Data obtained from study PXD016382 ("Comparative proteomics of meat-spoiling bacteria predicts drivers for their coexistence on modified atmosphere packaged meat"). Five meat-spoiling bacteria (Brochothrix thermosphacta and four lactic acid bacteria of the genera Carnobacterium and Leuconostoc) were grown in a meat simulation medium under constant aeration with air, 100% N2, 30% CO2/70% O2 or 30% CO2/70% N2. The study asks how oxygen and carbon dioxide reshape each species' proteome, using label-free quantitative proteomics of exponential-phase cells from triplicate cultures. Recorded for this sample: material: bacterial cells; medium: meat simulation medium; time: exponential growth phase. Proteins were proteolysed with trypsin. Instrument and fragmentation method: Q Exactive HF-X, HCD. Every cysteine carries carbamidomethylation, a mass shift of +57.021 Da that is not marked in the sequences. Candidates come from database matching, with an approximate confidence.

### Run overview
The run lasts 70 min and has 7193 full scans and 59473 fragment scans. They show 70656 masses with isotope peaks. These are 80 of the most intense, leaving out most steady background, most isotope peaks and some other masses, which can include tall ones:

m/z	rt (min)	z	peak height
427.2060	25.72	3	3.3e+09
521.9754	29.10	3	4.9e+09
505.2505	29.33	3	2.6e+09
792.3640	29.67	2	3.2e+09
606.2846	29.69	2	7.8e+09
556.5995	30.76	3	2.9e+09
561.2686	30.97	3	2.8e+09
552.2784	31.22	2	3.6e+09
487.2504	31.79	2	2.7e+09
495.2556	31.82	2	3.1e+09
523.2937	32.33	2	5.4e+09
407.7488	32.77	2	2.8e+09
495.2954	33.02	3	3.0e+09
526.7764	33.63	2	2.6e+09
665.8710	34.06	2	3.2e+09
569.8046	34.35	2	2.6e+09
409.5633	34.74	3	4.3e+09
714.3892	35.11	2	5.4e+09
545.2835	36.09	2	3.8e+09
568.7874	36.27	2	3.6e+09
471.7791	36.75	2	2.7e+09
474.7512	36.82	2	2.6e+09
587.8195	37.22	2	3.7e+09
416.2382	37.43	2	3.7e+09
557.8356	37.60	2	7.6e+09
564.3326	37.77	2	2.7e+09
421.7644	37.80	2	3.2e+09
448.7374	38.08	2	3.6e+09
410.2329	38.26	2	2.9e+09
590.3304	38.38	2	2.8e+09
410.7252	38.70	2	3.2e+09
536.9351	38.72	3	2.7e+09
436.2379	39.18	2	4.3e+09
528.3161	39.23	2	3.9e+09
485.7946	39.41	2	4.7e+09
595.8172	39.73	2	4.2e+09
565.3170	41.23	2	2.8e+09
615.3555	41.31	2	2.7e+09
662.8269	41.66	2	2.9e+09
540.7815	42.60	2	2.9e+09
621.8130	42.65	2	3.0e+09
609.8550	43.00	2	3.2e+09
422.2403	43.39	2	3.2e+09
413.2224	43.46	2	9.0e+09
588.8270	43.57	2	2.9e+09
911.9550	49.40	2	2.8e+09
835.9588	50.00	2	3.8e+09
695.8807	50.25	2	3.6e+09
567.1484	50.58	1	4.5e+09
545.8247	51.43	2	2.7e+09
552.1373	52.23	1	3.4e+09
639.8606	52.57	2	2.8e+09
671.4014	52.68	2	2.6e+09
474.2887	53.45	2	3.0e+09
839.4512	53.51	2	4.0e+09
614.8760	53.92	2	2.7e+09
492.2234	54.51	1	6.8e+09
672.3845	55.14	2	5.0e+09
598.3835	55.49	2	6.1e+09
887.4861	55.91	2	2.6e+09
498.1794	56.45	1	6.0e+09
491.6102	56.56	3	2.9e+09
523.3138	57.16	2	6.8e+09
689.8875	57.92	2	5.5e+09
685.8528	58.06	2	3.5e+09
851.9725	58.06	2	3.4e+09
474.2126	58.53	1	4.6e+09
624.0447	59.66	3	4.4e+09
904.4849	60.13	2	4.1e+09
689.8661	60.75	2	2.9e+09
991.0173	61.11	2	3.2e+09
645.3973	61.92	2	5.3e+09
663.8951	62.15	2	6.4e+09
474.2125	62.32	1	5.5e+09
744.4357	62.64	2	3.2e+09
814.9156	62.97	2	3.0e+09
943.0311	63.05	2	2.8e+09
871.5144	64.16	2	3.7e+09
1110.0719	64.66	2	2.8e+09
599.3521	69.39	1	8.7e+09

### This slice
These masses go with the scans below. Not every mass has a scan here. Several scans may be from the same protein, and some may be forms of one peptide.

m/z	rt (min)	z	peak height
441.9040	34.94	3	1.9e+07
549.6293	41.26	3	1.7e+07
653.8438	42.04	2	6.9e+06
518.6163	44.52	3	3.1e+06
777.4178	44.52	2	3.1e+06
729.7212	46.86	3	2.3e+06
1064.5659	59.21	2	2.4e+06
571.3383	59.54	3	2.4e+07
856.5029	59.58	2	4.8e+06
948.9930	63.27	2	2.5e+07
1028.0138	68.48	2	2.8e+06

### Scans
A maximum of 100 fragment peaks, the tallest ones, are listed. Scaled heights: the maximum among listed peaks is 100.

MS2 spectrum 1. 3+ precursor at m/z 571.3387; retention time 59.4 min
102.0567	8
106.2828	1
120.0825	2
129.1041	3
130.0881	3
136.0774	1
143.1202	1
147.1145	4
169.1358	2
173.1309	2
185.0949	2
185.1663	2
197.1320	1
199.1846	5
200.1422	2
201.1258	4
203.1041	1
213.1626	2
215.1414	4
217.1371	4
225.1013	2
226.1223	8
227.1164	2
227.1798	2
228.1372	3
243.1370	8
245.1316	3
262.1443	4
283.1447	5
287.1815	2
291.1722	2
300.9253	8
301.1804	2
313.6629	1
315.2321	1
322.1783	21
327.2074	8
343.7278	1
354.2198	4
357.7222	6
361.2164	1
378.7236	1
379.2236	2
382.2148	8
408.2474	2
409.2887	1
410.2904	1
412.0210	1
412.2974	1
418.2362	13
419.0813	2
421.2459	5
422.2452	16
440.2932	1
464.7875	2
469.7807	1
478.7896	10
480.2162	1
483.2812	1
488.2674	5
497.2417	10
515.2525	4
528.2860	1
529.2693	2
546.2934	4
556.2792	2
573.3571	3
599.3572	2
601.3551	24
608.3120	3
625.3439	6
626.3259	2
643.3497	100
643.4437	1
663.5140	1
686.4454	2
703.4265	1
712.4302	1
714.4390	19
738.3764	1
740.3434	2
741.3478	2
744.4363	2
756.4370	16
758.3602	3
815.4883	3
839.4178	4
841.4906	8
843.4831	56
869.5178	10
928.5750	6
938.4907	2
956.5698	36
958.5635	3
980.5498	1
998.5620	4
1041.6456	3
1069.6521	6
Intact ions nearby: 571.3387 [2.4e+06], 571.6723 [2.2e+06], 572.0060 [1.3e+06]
Peaks accounted for:
  147.11 y1 +K
  262.14 y2 +D
  361.22 y3 +V
  418.24 y4 +G
  546.29 y5 +Q
  643.35 y6 +P
  322.18 y6²⁺
  756.44 y7 +L
  378.72 y7²⁺
  869.52 y8 +L
  998.56 y9 +E
  488.27 b4
  601.36 b5 +L
  301.18 b5²⁺
  714.44 b6 +L
  357.72 b6²⁺
  843.48 b7 +E
  422.25 b7²⁺
  956.57 b8 +L
  478.79 b8²⁺
  1069.65 b9 +L
  129.10 y1-H2O
  130.09 y1-NH3
  528.29 y5-H2O
  529.27 y5-NH3
  625.34 y6-H2O
  626.33 y6-NH3
  313.66 y6-NH3²⁺
  980.55 y9-H2O
  227.12 b2-NH3
  469.78 b8-H2O²⁺
  573.36 a5
  686.45 a6
  815.49 a7
  928.58 a8
  199.18 internal LL-CO
  215.14 internal LE-CO
  217.14 internal PF-CO
  226.12 internal PQ
  227.18 internal LL
  243.14 internal LE
  245.13 internal PF
  283.14 internal PQG
  382.21 internal PQGV
  497.24 internal PQGVD
  102.06 imm. E
  120.08 imm. F
Likeliest peptide: SRPFLLELLPQGVDK
Confidence in the match: firm
Protein: Sugar-phosphatase (yidA, A0AAW8RBG6)

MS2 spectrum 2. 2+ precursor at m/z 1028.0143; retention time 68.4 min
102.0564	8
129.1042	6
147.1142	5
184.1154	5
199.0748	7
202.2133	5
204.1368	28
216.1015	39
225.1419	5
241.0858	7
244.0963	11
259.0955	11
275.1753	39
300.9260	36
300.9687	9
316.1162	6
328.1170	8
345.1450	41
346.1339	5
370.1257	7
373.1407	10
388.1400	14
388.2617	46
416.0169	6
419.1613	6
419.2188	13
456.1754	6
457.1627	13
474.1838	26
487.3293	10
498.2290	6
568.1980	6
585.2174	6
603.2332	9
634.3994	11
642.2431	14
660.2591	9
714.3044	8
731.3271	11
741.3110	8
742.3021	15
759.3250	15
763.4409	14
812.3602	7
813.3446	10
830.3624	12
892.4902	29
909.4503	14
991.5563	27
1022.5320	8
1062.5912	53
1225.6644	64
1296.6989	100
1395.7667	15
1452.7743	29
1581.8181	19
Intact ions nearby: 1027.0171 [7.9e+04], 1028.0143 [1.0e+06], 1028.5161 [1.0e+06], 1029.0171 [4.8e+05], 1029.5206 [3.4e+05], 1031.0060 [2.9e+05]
Peaks accounted for:
  147.11 y1 +K
  204.14 y2 +G
  275.18 y3 +A
  388.26 y4 +L
  487.33 y5 +V
  634.40 y6 +F
  763.44 y7 +E
  892.49 y8 +E
  991.56 y9 +V
  1062.59 y10 +A
  1225.66 y11 +Y
  1296.70 y12 +A
  1395.77 y13 +V
  1452.77 y14 +G
  1581.82 y15 +E
  216.10 b2 +TN
  345.15 b3 +E
  474.18 b4 +E
  603.23 b5 +E
  660.26 b6 +G
  759.33 b7 +V
  830.36 b8 +A
  129.10 y1-H2O
  199.07 b2-NH3
  328.12 b3-NH3
  456.18 b4-H2O
  457.16 b4-NH3
  585.22 b5-H2O
  642.24 b6-H2O
  741.31 b7-H2O
  742.30 b7-NH3
  812.36 b8-H2O
  813.34 b8-NH3
  731.33 a7
  241.09 internal EE-H2O
  244.10 internal NE
  259.10 internal EE
  316.12 internal EEG
  370.13 internal EEE-H2O
  373.14 internal NEE
  388.14 internal EEE
  102.06 imm. E
Likeliest peptide: TNEEEGVAYAVEEFVLAGK
Confidence in the match: firm
Protein: Sugar-phosphatase (yidA, A0AAW8RBG6)

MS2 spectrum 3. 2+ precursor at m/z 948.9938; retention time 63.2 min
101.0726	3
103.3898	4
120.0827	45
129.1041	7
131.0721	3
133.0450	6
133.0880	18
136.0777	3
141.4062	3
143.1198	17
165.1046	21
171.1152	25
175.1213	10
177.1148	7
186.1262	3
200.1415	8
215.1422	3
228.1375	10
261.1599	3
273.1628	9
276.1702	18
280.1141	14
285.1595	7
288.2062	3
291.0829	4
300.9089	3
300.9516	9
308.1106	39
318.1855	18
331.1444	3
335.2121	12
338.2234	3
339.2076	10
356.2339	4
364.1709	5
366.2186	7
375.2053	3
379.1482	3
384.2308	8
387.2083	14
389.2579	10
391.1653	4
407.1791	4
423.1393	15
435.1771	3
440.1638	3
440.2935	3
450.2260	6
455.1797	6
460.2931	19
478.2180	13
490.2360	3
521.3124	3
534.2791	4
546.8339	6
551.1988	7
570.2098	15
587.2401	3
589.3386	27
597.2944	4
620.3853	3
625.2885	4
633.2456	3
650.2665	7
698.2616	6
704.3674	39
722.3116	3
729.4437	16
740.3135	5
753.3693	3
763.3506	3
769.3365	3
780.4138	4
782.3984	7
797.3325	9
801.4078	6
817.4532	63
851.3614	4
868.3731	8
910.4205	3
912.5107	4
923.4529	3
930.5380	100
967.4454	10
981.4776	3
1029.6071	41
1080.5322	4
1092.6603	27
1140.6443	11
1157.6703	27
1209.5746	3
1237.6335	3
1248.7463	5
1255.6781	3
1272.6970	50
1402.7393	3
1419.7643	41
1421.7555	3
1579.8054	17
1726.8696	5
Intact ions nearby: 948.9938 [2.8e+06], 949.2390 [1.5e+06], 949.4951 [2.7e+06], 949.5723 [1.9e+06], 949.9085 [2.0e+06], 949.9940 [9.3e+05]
Peaks accounted for:
  175.12 y1 +R
  276.17 y2 +T
  389.26 y3 +I
  460.29 y4 +A
  589.34 y5 +E
  704.37 y6 +D
  817.45 y7 +L
  930.54 y8 +I
  1029.61 y9 +V
  1157.67 y10 +Q
  1272.70 y11 +D
  1419.76 y12 +F
  1579.81 y13 +C
  1726.87 y14 +F
  171.12 b2 +AV
  318.19 b3 +F
  478.22 b4 +C
  625.29 b5 +F
  740.31 b6 +D
  868.37 b7 +Q
  967.45 b8 +V
  1080.53 b9 +I
  1140.64 y10-NH3
  1255.68 y11-NH3
  1402.74 y12-NH3
  722.31 b6-H2O
  143.12 a2
  450.23 a4
  597.29 a5
  200.14 internal QV-CO
  215.14 internal IT
  228.14 internal QV
  280.11 internal FC-CO
  308.11 internal FC
  391.17 internal FDQ
  407.18 internal VFC
  423.14 internal CFD
  455.18 internal FCF
  490.24 internal FDQV
  551.20 internal CFDQ
  570.21 internal FCFD
  101.07 imm. Q
  120.08 imm. F
  133.05 imm. C(cam)
Likeliest peptide: AVFCFDQVILDEAITR
Confidence in the match: firm
Protein: Sugar-phosphatase (yidA, A0AAW8RBG6)

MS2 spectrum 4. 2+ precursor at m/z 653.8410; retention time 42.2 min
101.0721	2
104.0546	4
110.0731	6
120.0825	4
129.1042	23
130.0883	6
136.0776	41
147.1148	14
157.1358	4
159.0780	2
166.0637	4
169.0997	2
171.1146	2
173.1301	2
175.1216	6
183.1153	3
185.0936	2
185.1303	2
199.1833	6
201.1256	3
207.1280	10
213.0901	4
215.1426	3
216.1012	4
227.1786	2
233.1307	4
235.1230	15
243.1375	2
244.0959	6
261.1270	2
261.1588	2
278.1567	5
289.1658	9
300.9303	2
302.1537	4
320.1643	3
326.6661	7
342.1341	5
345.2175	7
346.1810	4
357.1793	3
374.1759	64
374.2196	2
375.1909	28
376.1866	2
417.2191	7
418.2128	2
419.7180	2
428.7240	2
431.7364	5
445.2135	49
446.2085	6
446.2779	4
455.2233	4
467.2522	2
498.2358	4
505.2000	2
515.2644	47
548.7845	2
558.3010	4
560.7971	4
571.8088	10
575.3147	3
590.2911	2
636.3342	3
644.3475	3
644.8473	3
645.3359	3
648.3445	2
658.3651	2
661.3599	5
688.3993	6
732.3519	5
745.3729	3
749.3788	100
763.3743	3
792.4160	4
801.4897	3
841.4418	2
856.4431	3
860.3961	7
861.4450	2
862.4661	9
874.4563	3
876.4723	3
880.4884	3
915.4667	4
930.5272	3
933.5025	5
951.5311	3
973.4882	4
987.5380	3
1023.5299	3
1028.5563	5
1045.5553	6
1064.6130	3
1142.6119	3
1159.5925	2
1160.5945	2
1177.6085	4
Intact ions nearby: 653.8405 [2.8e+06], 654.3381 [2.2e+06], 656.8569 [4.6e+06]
Peaks accounted for:
  175.12 y1 +R
  289.17 y2 +N
  418.21 y3 +E
  515.26 y4 +P
  326.67 y5²⁺ +H
  749.38 y6 +P
  375.19 y6²⁺
  862.47 y7 +L
  431.74 y7²⁺
  933.50 y8 +A
  467.25 y8²⁺
  548.78 y9²⁺ +Y
  374.18 b3 +[-17.0265]-QVY
  445.21 b4 +A
  558.30 b5 +L
  792.42 b7 +PH
  498.24 y4-NH3
  732.35 y6-NH3
  183.12 a2
  346.18 a3
  417.22 a4
  157.14 internal AL-CO
  185.13 internal AL
  207.13 internal PH-CO
  216.10 internal EN-CO
  235.12 internal PH
  244.10 internal EN
  101.07 imm. Q
  110.07 imm. H
  136.08 imm. Y
Likeliest peptide: [-17.0265]-QVYALPHPENR
Confidence in the match: firm
Protein: Sugar-phosphatase (yidA, A0AAW8RBG6)

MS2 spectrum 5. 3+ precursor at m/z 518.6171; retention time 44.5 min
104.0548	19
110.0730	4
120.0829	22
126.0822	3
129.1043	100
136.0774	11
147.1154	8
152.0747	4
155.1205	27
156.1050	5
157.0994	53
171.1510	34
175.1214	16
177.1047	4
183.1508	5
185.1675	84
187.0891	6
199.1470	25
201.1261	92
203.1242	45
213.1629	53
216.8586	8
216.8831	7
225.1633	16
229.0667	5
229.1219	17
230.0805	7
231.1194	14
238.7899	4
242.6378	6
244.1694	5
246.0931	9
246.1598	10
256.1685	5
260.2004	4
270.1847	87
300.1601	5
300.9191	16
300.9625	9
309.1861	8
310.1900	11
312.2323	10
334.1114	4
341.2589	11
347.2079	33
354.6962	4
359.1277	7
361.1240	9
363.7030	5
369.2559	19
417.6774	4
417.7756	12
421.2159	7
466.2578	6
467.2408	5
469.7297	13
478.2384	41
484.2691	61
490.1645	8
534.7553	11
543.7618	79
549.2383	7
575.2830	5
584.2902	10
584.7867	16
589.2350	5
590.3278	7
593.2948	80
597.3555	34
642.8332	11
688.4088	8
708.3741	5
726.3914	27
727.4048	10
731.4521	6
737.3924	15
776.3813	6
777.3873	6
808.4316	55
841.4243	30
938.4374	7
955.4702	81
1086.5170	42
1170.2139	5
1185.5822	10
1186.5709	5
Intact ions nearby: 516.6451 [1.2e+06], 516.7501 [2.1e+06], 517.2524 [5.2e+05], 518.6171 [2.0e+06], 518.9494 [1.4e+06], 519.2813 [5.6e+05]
Peaks accounted for:
  175.12 y1 +R
  246.16 y2 +A
  347.21 y3 +T
  484.27 y4 +H
  242.64 y4²⁺
  597.36 y5 +I
  726.39 y6 +E
  363.70 y6²⁺
  841.42 y7 +D
  421.22 y7²⁺
  955.47 y8 +N
  478.24 y8²⁺
  1086.52 y9 +M
  543.76 y9²⁺
  1185.58 y10 +V
  593.29 y10²⁺
  642.83 y11²⁺ +V
  157.10 b2 +GV
  270.18 b3 +L
  369.26 b4 +V
  466.26 y4-H2O
  467.24 y4-NH3
  354.70 y6-H2O²⁺
  938.44 y8-NH3
  469.73 y8-NH3²⁺
  534.76 y9-H2O²⁺
  584.29 y10-H2O²⁺
  584.79 y10-NH3²⁺
  129.10 a2
  341.26 a4
  171.15 internal VV-CO
  185.17 internal VL-CO
  199.15 internal VV
  203.12 internal VM-CO
  213.16 internal VL
  230.08 internal ND
  231.12 internal VM
  246.09 internal MN
  312.23 internal VLV
  361.12 internal MND
  490.16 internal MNDE
  104.05 imm. M
  110.07 imm. H
Likeliest peptide: GVLVVMNDEIHTAR
Confidence in the match: firm
Protein: asparaginase (CKN69_04070, A0A2R7ZUR7)

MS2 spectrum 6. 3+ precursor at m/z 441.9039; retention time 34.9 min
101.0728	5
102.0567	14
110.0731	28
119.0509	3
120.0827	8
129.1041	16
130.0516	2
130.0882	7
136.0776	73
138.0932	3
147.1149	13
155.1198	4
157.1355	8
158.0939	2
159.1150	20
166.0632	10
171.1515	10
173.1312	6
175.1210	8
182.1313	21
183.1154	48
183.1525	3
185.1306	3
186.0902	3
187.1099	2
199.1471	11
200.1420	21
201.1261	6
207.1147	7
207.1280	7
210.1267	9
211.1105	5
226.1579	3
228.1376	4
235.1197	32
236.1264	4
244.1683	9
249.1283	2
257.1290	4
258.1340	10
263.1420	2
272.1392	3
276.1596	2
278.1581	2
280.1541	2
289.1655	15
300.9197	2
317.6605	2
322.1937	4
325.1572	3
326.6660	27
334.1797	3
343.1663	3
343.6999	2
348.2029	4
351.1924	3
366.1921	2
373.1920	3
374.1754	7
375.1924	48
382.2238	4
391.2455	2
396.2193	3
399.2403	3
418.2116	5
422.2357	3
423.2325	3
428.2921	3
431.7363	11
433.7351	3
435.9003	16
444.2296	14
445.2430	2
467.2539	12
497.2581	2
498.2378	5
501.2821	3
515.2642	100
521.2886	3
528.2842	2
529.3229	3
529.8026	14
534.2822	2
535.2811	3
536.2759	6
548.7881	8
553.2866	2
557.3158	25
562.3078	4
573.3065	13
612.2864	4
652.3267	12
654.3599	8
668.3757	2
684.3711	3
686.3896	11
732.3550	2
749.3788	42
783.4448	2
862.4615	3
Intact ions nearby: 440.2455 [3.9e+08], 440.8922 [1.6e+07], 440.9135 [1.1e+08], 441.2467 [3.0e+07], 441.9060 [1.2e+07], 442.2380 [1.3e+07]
Relative to scan 4, the neutral mass is about 17.02 Da heavier. Recurring here: that scan's y4, y5²⁺, y6, y6²⁺, y7, y7²⁺, y8²⁺ and y9²⁺.
Peaks accounted for:
  175.12 y1 +R
  289.17 y2 +N
  418.21 y3 +E
  515.26 y4 +P
  258.13 y4²⁺
  652.33 y5 +H
  326.67 y5²⁺
  749.38 y6 +P
  375.19 y6²⁺
  862.46 y7 +L
  431.74 y7²⁺
  467.25 y8²⁺ +A
  548.79 y9²⁺ +Y
  228.14 b2 +QV
  158.09 y1-NH3
  272.14 y2-NH3
  497.26 y4-H2O
  498.24 y4-NH3
  249.13 y4-H2O²⁺
  317.66 y5-H2O²⁺
  732.36 y6-NH3
  366.19 y6-H2O²⁺
  210.13 b2-H2O
  211.11 b2-NH3
  373.19 b3-H2O
  374.18 b3-NH3
  444.23 b4-H2O
  557.32 b5-H2O
  396.22 b7-H2O²⁺
  445.24 b8-NH3²⁺
  101.07 a1
  200.14 a2
  435.90 p-H2O³⁺
  157.14 internal AL-CO
  185.13 internal AL
  207.13 internal PH-CO
  235.12 internal PH
  263.14 internal VY
  334.18 internal VYA
  102.06 imm. E
  110.07 imm. H
  136.08 imm. Y
Likeliest peptide: QVYALPHPENR
Confidence in the match: firm
Protein: Sugar-phosphatase (yidA, A0AAW8RBG6)

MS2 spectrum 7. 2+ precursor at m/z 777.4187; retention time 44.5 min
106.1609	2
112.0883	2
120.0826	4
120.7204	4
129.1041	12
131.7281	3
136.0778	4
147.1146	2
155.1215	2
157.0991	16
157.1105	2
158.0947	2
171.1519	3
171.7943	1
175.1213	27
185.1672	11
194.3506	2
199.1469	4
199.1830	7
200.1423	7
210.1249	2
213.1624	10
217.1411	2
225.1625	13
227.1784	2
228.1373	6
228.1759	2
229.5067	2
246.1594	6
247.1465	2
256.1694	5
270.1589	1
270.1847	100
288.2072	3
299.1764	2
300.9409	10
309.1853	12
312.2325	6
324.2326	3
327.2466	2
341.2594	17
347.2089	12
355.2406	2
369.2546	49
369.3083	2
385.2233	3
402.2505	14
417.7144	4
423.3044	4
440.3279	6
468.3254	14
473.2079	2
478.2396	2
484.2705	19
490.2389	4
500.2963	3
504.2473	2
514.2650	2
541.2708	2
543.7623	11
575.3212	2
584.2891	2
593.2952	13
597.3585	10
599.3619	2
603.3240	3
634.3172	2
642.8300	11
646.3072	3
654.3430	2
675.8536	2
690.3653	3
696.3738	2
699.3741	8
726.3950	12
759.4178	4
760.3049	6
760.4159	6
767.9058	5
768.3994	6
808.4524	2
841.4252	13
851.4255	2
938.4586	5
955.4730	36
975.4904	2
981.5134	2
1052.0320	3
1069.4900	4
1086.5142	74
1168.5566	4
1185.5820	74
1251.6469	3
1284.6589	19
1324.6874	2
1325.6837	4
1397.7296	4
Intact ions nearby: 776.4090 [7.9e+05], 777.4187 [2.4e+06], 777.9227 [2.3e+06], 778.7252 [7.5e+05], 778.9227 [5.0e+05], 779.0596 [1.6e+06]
The same neutral mass as scan 5, in a different charge state and at about the same time. Recurring here: scan 5's y7, y8, y8²⁺, y9, y9²⁺, y10, y10²⁺ and y11²⁺.
Peaks accounted for:
  175.12 y1 +R
  246.16 y2 +A
  347.21 y3 +T
  484.27 y4 +H
  597.36 y5 +I
  726.40 y6 +E
  841.43 y7 +D
  955.47 y8 +N
  478.24 y8²⁺
  1086.51 y9 +M
  543.76 y9²⁺
  1185.58 y10 +V
  593.30 y10²⁺
  1284.66 y11 +V
  642.83 y11²⁺
  1397.73 y12 +L
  699.37 y12²⁺
  157.10 b2 +GV
  270.18 b3 +L
  369.25 b4 +V
  468.33 b5 +V
  599.36 b6 +M
  690.37 b13²⁺
  157.11 y1-H2O
  158.09 y1-NH3
  1069.49 y9-NH3
  1168.56 y10-NH3
  584.29 y10-H2O²⁺
  634.32 y11-NH3²⁺
  129.10 a2
  341.26 a4
  440.33 a5
  171.15 internal VV-CO
  185.17 internal VL-CO
  199.15 internal VV
  213.16 internal VL
  312.23 internal VLV
  112.09 imm. R-NH3
Likeliest peptide: GVLVVMNDEIHTAR
Confidence in the match: firm
Protein: asparaginase (CKN69_04070, A0A2R7ZUR7)

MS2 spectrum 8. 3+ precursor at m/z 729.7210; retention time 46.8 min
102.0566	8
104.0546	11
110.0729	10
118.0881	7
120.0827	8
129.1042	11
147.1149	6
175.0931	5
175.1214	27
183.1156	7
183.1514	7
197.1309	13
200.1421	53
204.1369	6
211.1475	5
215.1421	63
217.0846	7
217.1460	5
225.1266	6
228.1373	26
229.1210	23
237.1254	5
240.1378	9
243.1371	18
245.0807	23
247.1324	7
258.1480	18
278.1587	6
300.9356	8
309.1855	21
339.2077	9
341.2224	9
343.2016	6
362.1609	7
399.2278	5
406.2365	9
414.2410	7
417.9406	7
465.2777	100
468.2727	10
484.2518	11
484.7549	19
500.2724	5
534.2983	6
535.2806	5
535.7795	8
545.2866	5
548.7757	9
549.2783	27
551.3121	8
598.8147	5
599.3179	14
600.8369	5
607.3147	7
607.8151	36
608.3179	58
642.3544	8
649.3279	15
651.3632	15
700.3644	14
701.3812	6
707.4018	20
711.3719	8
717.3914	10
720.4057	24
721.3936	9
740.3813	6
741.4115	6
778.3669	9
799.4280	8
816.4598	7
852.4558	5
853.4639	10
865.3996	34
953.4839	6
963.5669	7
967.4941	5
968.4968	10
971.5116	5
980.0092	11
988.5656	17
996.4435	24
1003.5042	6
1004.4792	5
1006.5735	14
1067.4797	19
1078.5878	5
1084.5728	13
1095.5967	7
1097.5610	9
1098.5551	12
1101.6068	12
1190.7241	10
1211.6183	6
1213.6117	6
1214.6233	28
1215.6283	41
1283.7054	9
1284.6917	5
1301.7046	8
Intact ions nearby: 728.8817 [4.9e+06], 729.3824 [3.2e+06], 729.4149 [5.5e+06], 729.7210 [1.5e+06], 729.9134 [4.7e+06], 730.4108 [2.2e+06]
Peaks accounted for:
  147.11 y1 +K
  204.14 y2 +G
  406.24 y4 +TT
  534.30 y5 +Q
  649.33 y6 +D
  778.37 y7 +E
  865.40 y8 +S
  996.44 y9 +M
  1067.48 y10 +A
  980.01 y19²⁺
  228.14 b2 +NI
  341.22 b3 +L
  1006.57 b10
  129.10 y1-H2O
  988.57 b10-H2O
  200.14 a2
  343.20 internal GTIA
  102.06 imm. E
  104.05 imm. M
  110.07 imm. H
Likeliest peptide: NILVLHTGGTIAMSEDQTTGK at M+1
Confidence in the match: firm
Protein: asparaginase (CKN69_04070, A0A2R7ZUR7)

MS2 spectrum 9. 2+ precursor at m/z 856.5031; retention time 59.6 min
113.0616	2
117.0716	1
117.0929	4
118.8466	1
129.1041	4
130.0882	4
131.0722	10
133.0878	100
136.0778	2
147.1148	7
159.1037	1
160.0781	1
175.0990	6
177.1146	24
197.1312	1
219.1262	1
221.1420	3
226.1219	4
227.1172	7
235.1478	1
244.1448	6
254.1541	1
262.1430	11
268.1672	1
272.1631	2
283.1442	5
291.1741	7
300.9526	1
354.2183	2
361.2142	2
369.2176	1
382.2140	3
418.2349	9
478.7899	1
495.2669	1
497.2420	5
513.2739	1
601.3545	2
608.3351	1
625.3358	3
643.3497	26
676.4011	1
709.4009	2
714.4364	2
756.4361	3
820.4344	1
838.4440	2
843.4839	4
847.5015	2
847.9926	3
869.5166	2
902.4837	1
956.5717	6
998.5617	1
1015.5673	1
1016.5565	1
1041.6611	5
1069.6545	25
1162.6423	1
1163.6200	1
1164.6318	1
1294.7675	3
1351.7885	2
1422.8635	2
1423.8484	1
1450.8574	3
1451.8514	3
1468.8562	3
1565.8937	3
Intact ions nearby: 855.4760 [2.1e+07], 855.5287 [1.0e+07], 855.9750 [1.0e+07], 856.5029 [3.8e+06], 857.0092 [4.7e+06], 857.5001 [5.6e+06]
Same neutral mass as scan 1, in a different charge state and at about the same time. Recurring here: that scan's y1, y2, y3, y4, y6, y7, y8 and y9.
Peaks accounted for:
  147.11 y1 +K
  262.14 y2 +D
  361.21 y3 +V
  418.23 y4 +G
  643.35 y6 +PQ
  756.44 y7 +L
  869.52 y8 +L
  998.56 y9 +E
  1468.86 y13
  244.14 b2 +SR
  601.35 b5 +PFL
  714.44 b6 +L
  843.48 b7 +E
  956.57 b8 +L
  478.79 b8²⁺
  1069.65 b9 +L
  1294.77 b11 +PQ
  1351.79 b12 +G
  676.40 b12²⁺
  1450.86 b13 +V
  1565.89 b14 +D
  129.10 y1-H2O
  130.09 y1-NH3
  625.34 y6-H2O
  1451.85 y13-NH3
  227.12 b2-NH3
  1041.66 a9
  1422.86 a13
  847.50 p-H2O²⁺
  847.99 p-NH3²⁺
  283.14 internal PQG
  382.21 internal PQGV
  497.24 internal PQGVD
Likeliest peptide: SRPFLLELLPQGVDK
Confidence in the match: firm
Protein: Sugar-phosphatase (yidA, A0AAW8RBG6)

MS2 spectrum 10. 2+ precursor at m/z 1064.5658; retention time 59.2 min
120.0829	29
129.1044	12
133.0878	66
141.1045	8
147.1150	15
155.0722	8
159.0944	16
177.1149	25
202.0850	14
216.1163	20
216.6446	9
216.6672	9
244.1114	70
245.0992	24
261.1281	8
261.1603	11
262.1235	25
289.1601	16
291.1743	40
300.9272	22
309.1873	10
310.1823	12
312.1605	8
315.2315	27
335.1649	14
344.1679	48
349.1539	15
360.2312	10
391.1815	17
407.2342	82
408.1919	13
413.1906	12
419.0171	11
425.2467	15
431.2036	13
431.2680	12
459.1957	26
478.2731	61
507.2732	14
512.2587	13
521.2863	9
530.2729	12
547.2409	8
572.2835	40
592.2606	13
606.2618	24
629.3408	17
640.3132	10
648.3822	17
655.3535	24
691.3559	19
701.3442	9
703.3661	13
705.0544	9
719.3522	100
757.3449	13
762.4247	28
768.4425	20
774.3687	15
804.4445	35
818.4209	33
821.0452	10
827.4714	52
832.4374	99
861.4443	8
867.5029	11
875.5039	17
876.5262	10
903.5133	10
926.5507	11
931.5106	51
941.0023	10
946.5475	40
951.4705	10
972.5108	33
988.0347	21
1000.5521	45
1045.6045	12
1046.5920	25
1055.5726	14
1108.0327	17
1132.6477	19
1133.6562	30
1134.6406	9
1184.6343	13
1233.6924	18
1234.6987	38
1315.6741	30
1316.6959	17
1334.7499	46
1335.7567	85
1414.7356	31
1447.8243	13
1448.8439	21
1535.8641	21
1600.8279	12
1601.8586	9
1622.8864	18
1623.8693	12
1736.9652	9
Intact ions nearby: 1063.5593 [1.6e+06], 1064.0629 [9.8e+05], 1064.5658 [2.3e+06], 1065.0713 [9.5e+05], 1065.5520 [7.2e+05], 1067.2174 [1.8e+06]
Peaks accounted for:
  147.12 y1 +K
  261.16 y2 +N
  360.23 y3 +V
  431.27 y4 +A
  827.47 y8
  926.55 y9 +V
  1055.57 y10 +E
  1184.63 y11 +E
  1315.67 y12 +M
  1414.74 y13 +V
  1600.83 y15 +SV
  972.51 y18²⁺ +PM[+15.9949]V
  129.10 y1-H2O
Likeliest peptide: ALPM[+15.9949]VSVVMEEVPADIAVNK
Confidence in the match: good
Protein: Sugar-phosphatase (yidA, A0AAW8RBG6)
Likely co-fragmented peptide: GWFNSSITTGVAINGKSPYK, 2+, precursor 1064.05. Ions: b2 244.11, y2 310.18, b3 391.18, y3 407.23, b5 592.26, y12 1234.70, y15 1535.86

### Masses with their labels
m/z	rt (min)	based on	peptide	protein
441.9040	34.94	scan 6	QVYALPHPENR	yidA
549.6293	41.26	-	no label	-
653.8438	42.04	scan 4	[-17.0265]-QVYALPHPENR	yidA
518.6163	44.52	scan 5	GVLVVMNDEIHTAR	asparaginase (A0A2R7ZUR7)
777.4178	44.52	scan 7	GVLVVMNDEIHTAR	asparaginase (A0A2R7ZUR7)
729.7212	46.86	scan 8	NILVLHTGGTIAMSEDQTTGK at M+1	asparaginase (A0A2R7ZUR7)
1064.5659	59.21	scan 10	ALPM[+15.9949]VSVVMEEVPADIAVNK	yidA
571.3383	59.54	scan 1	SRPFLLELLPQGVDK	yidA
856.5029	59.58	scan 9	SRPFLLELLPQGVDK	yidA
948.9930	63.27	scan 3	AVFCFDQVILDEAITR	yidA
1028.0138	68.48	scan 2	TNEEEGVAYAVEEFVLAGK	yidA

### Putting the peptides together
- Scans 1, 2, 3, 4, 6, 9 and 10: 5 peptides of Sugar-phosphatase (yidA, A0AAW8RBG6). These scans cover residues 113-123, 133-168, 182-196 and 253-271 of its 276 residues.
- Scans 5, 7 and 8: 2 peptides of asparaginase (CKN69_04070, A0A2R7ZUR7). These scans cover residues 3-23 and 144-157 of its 321 residues.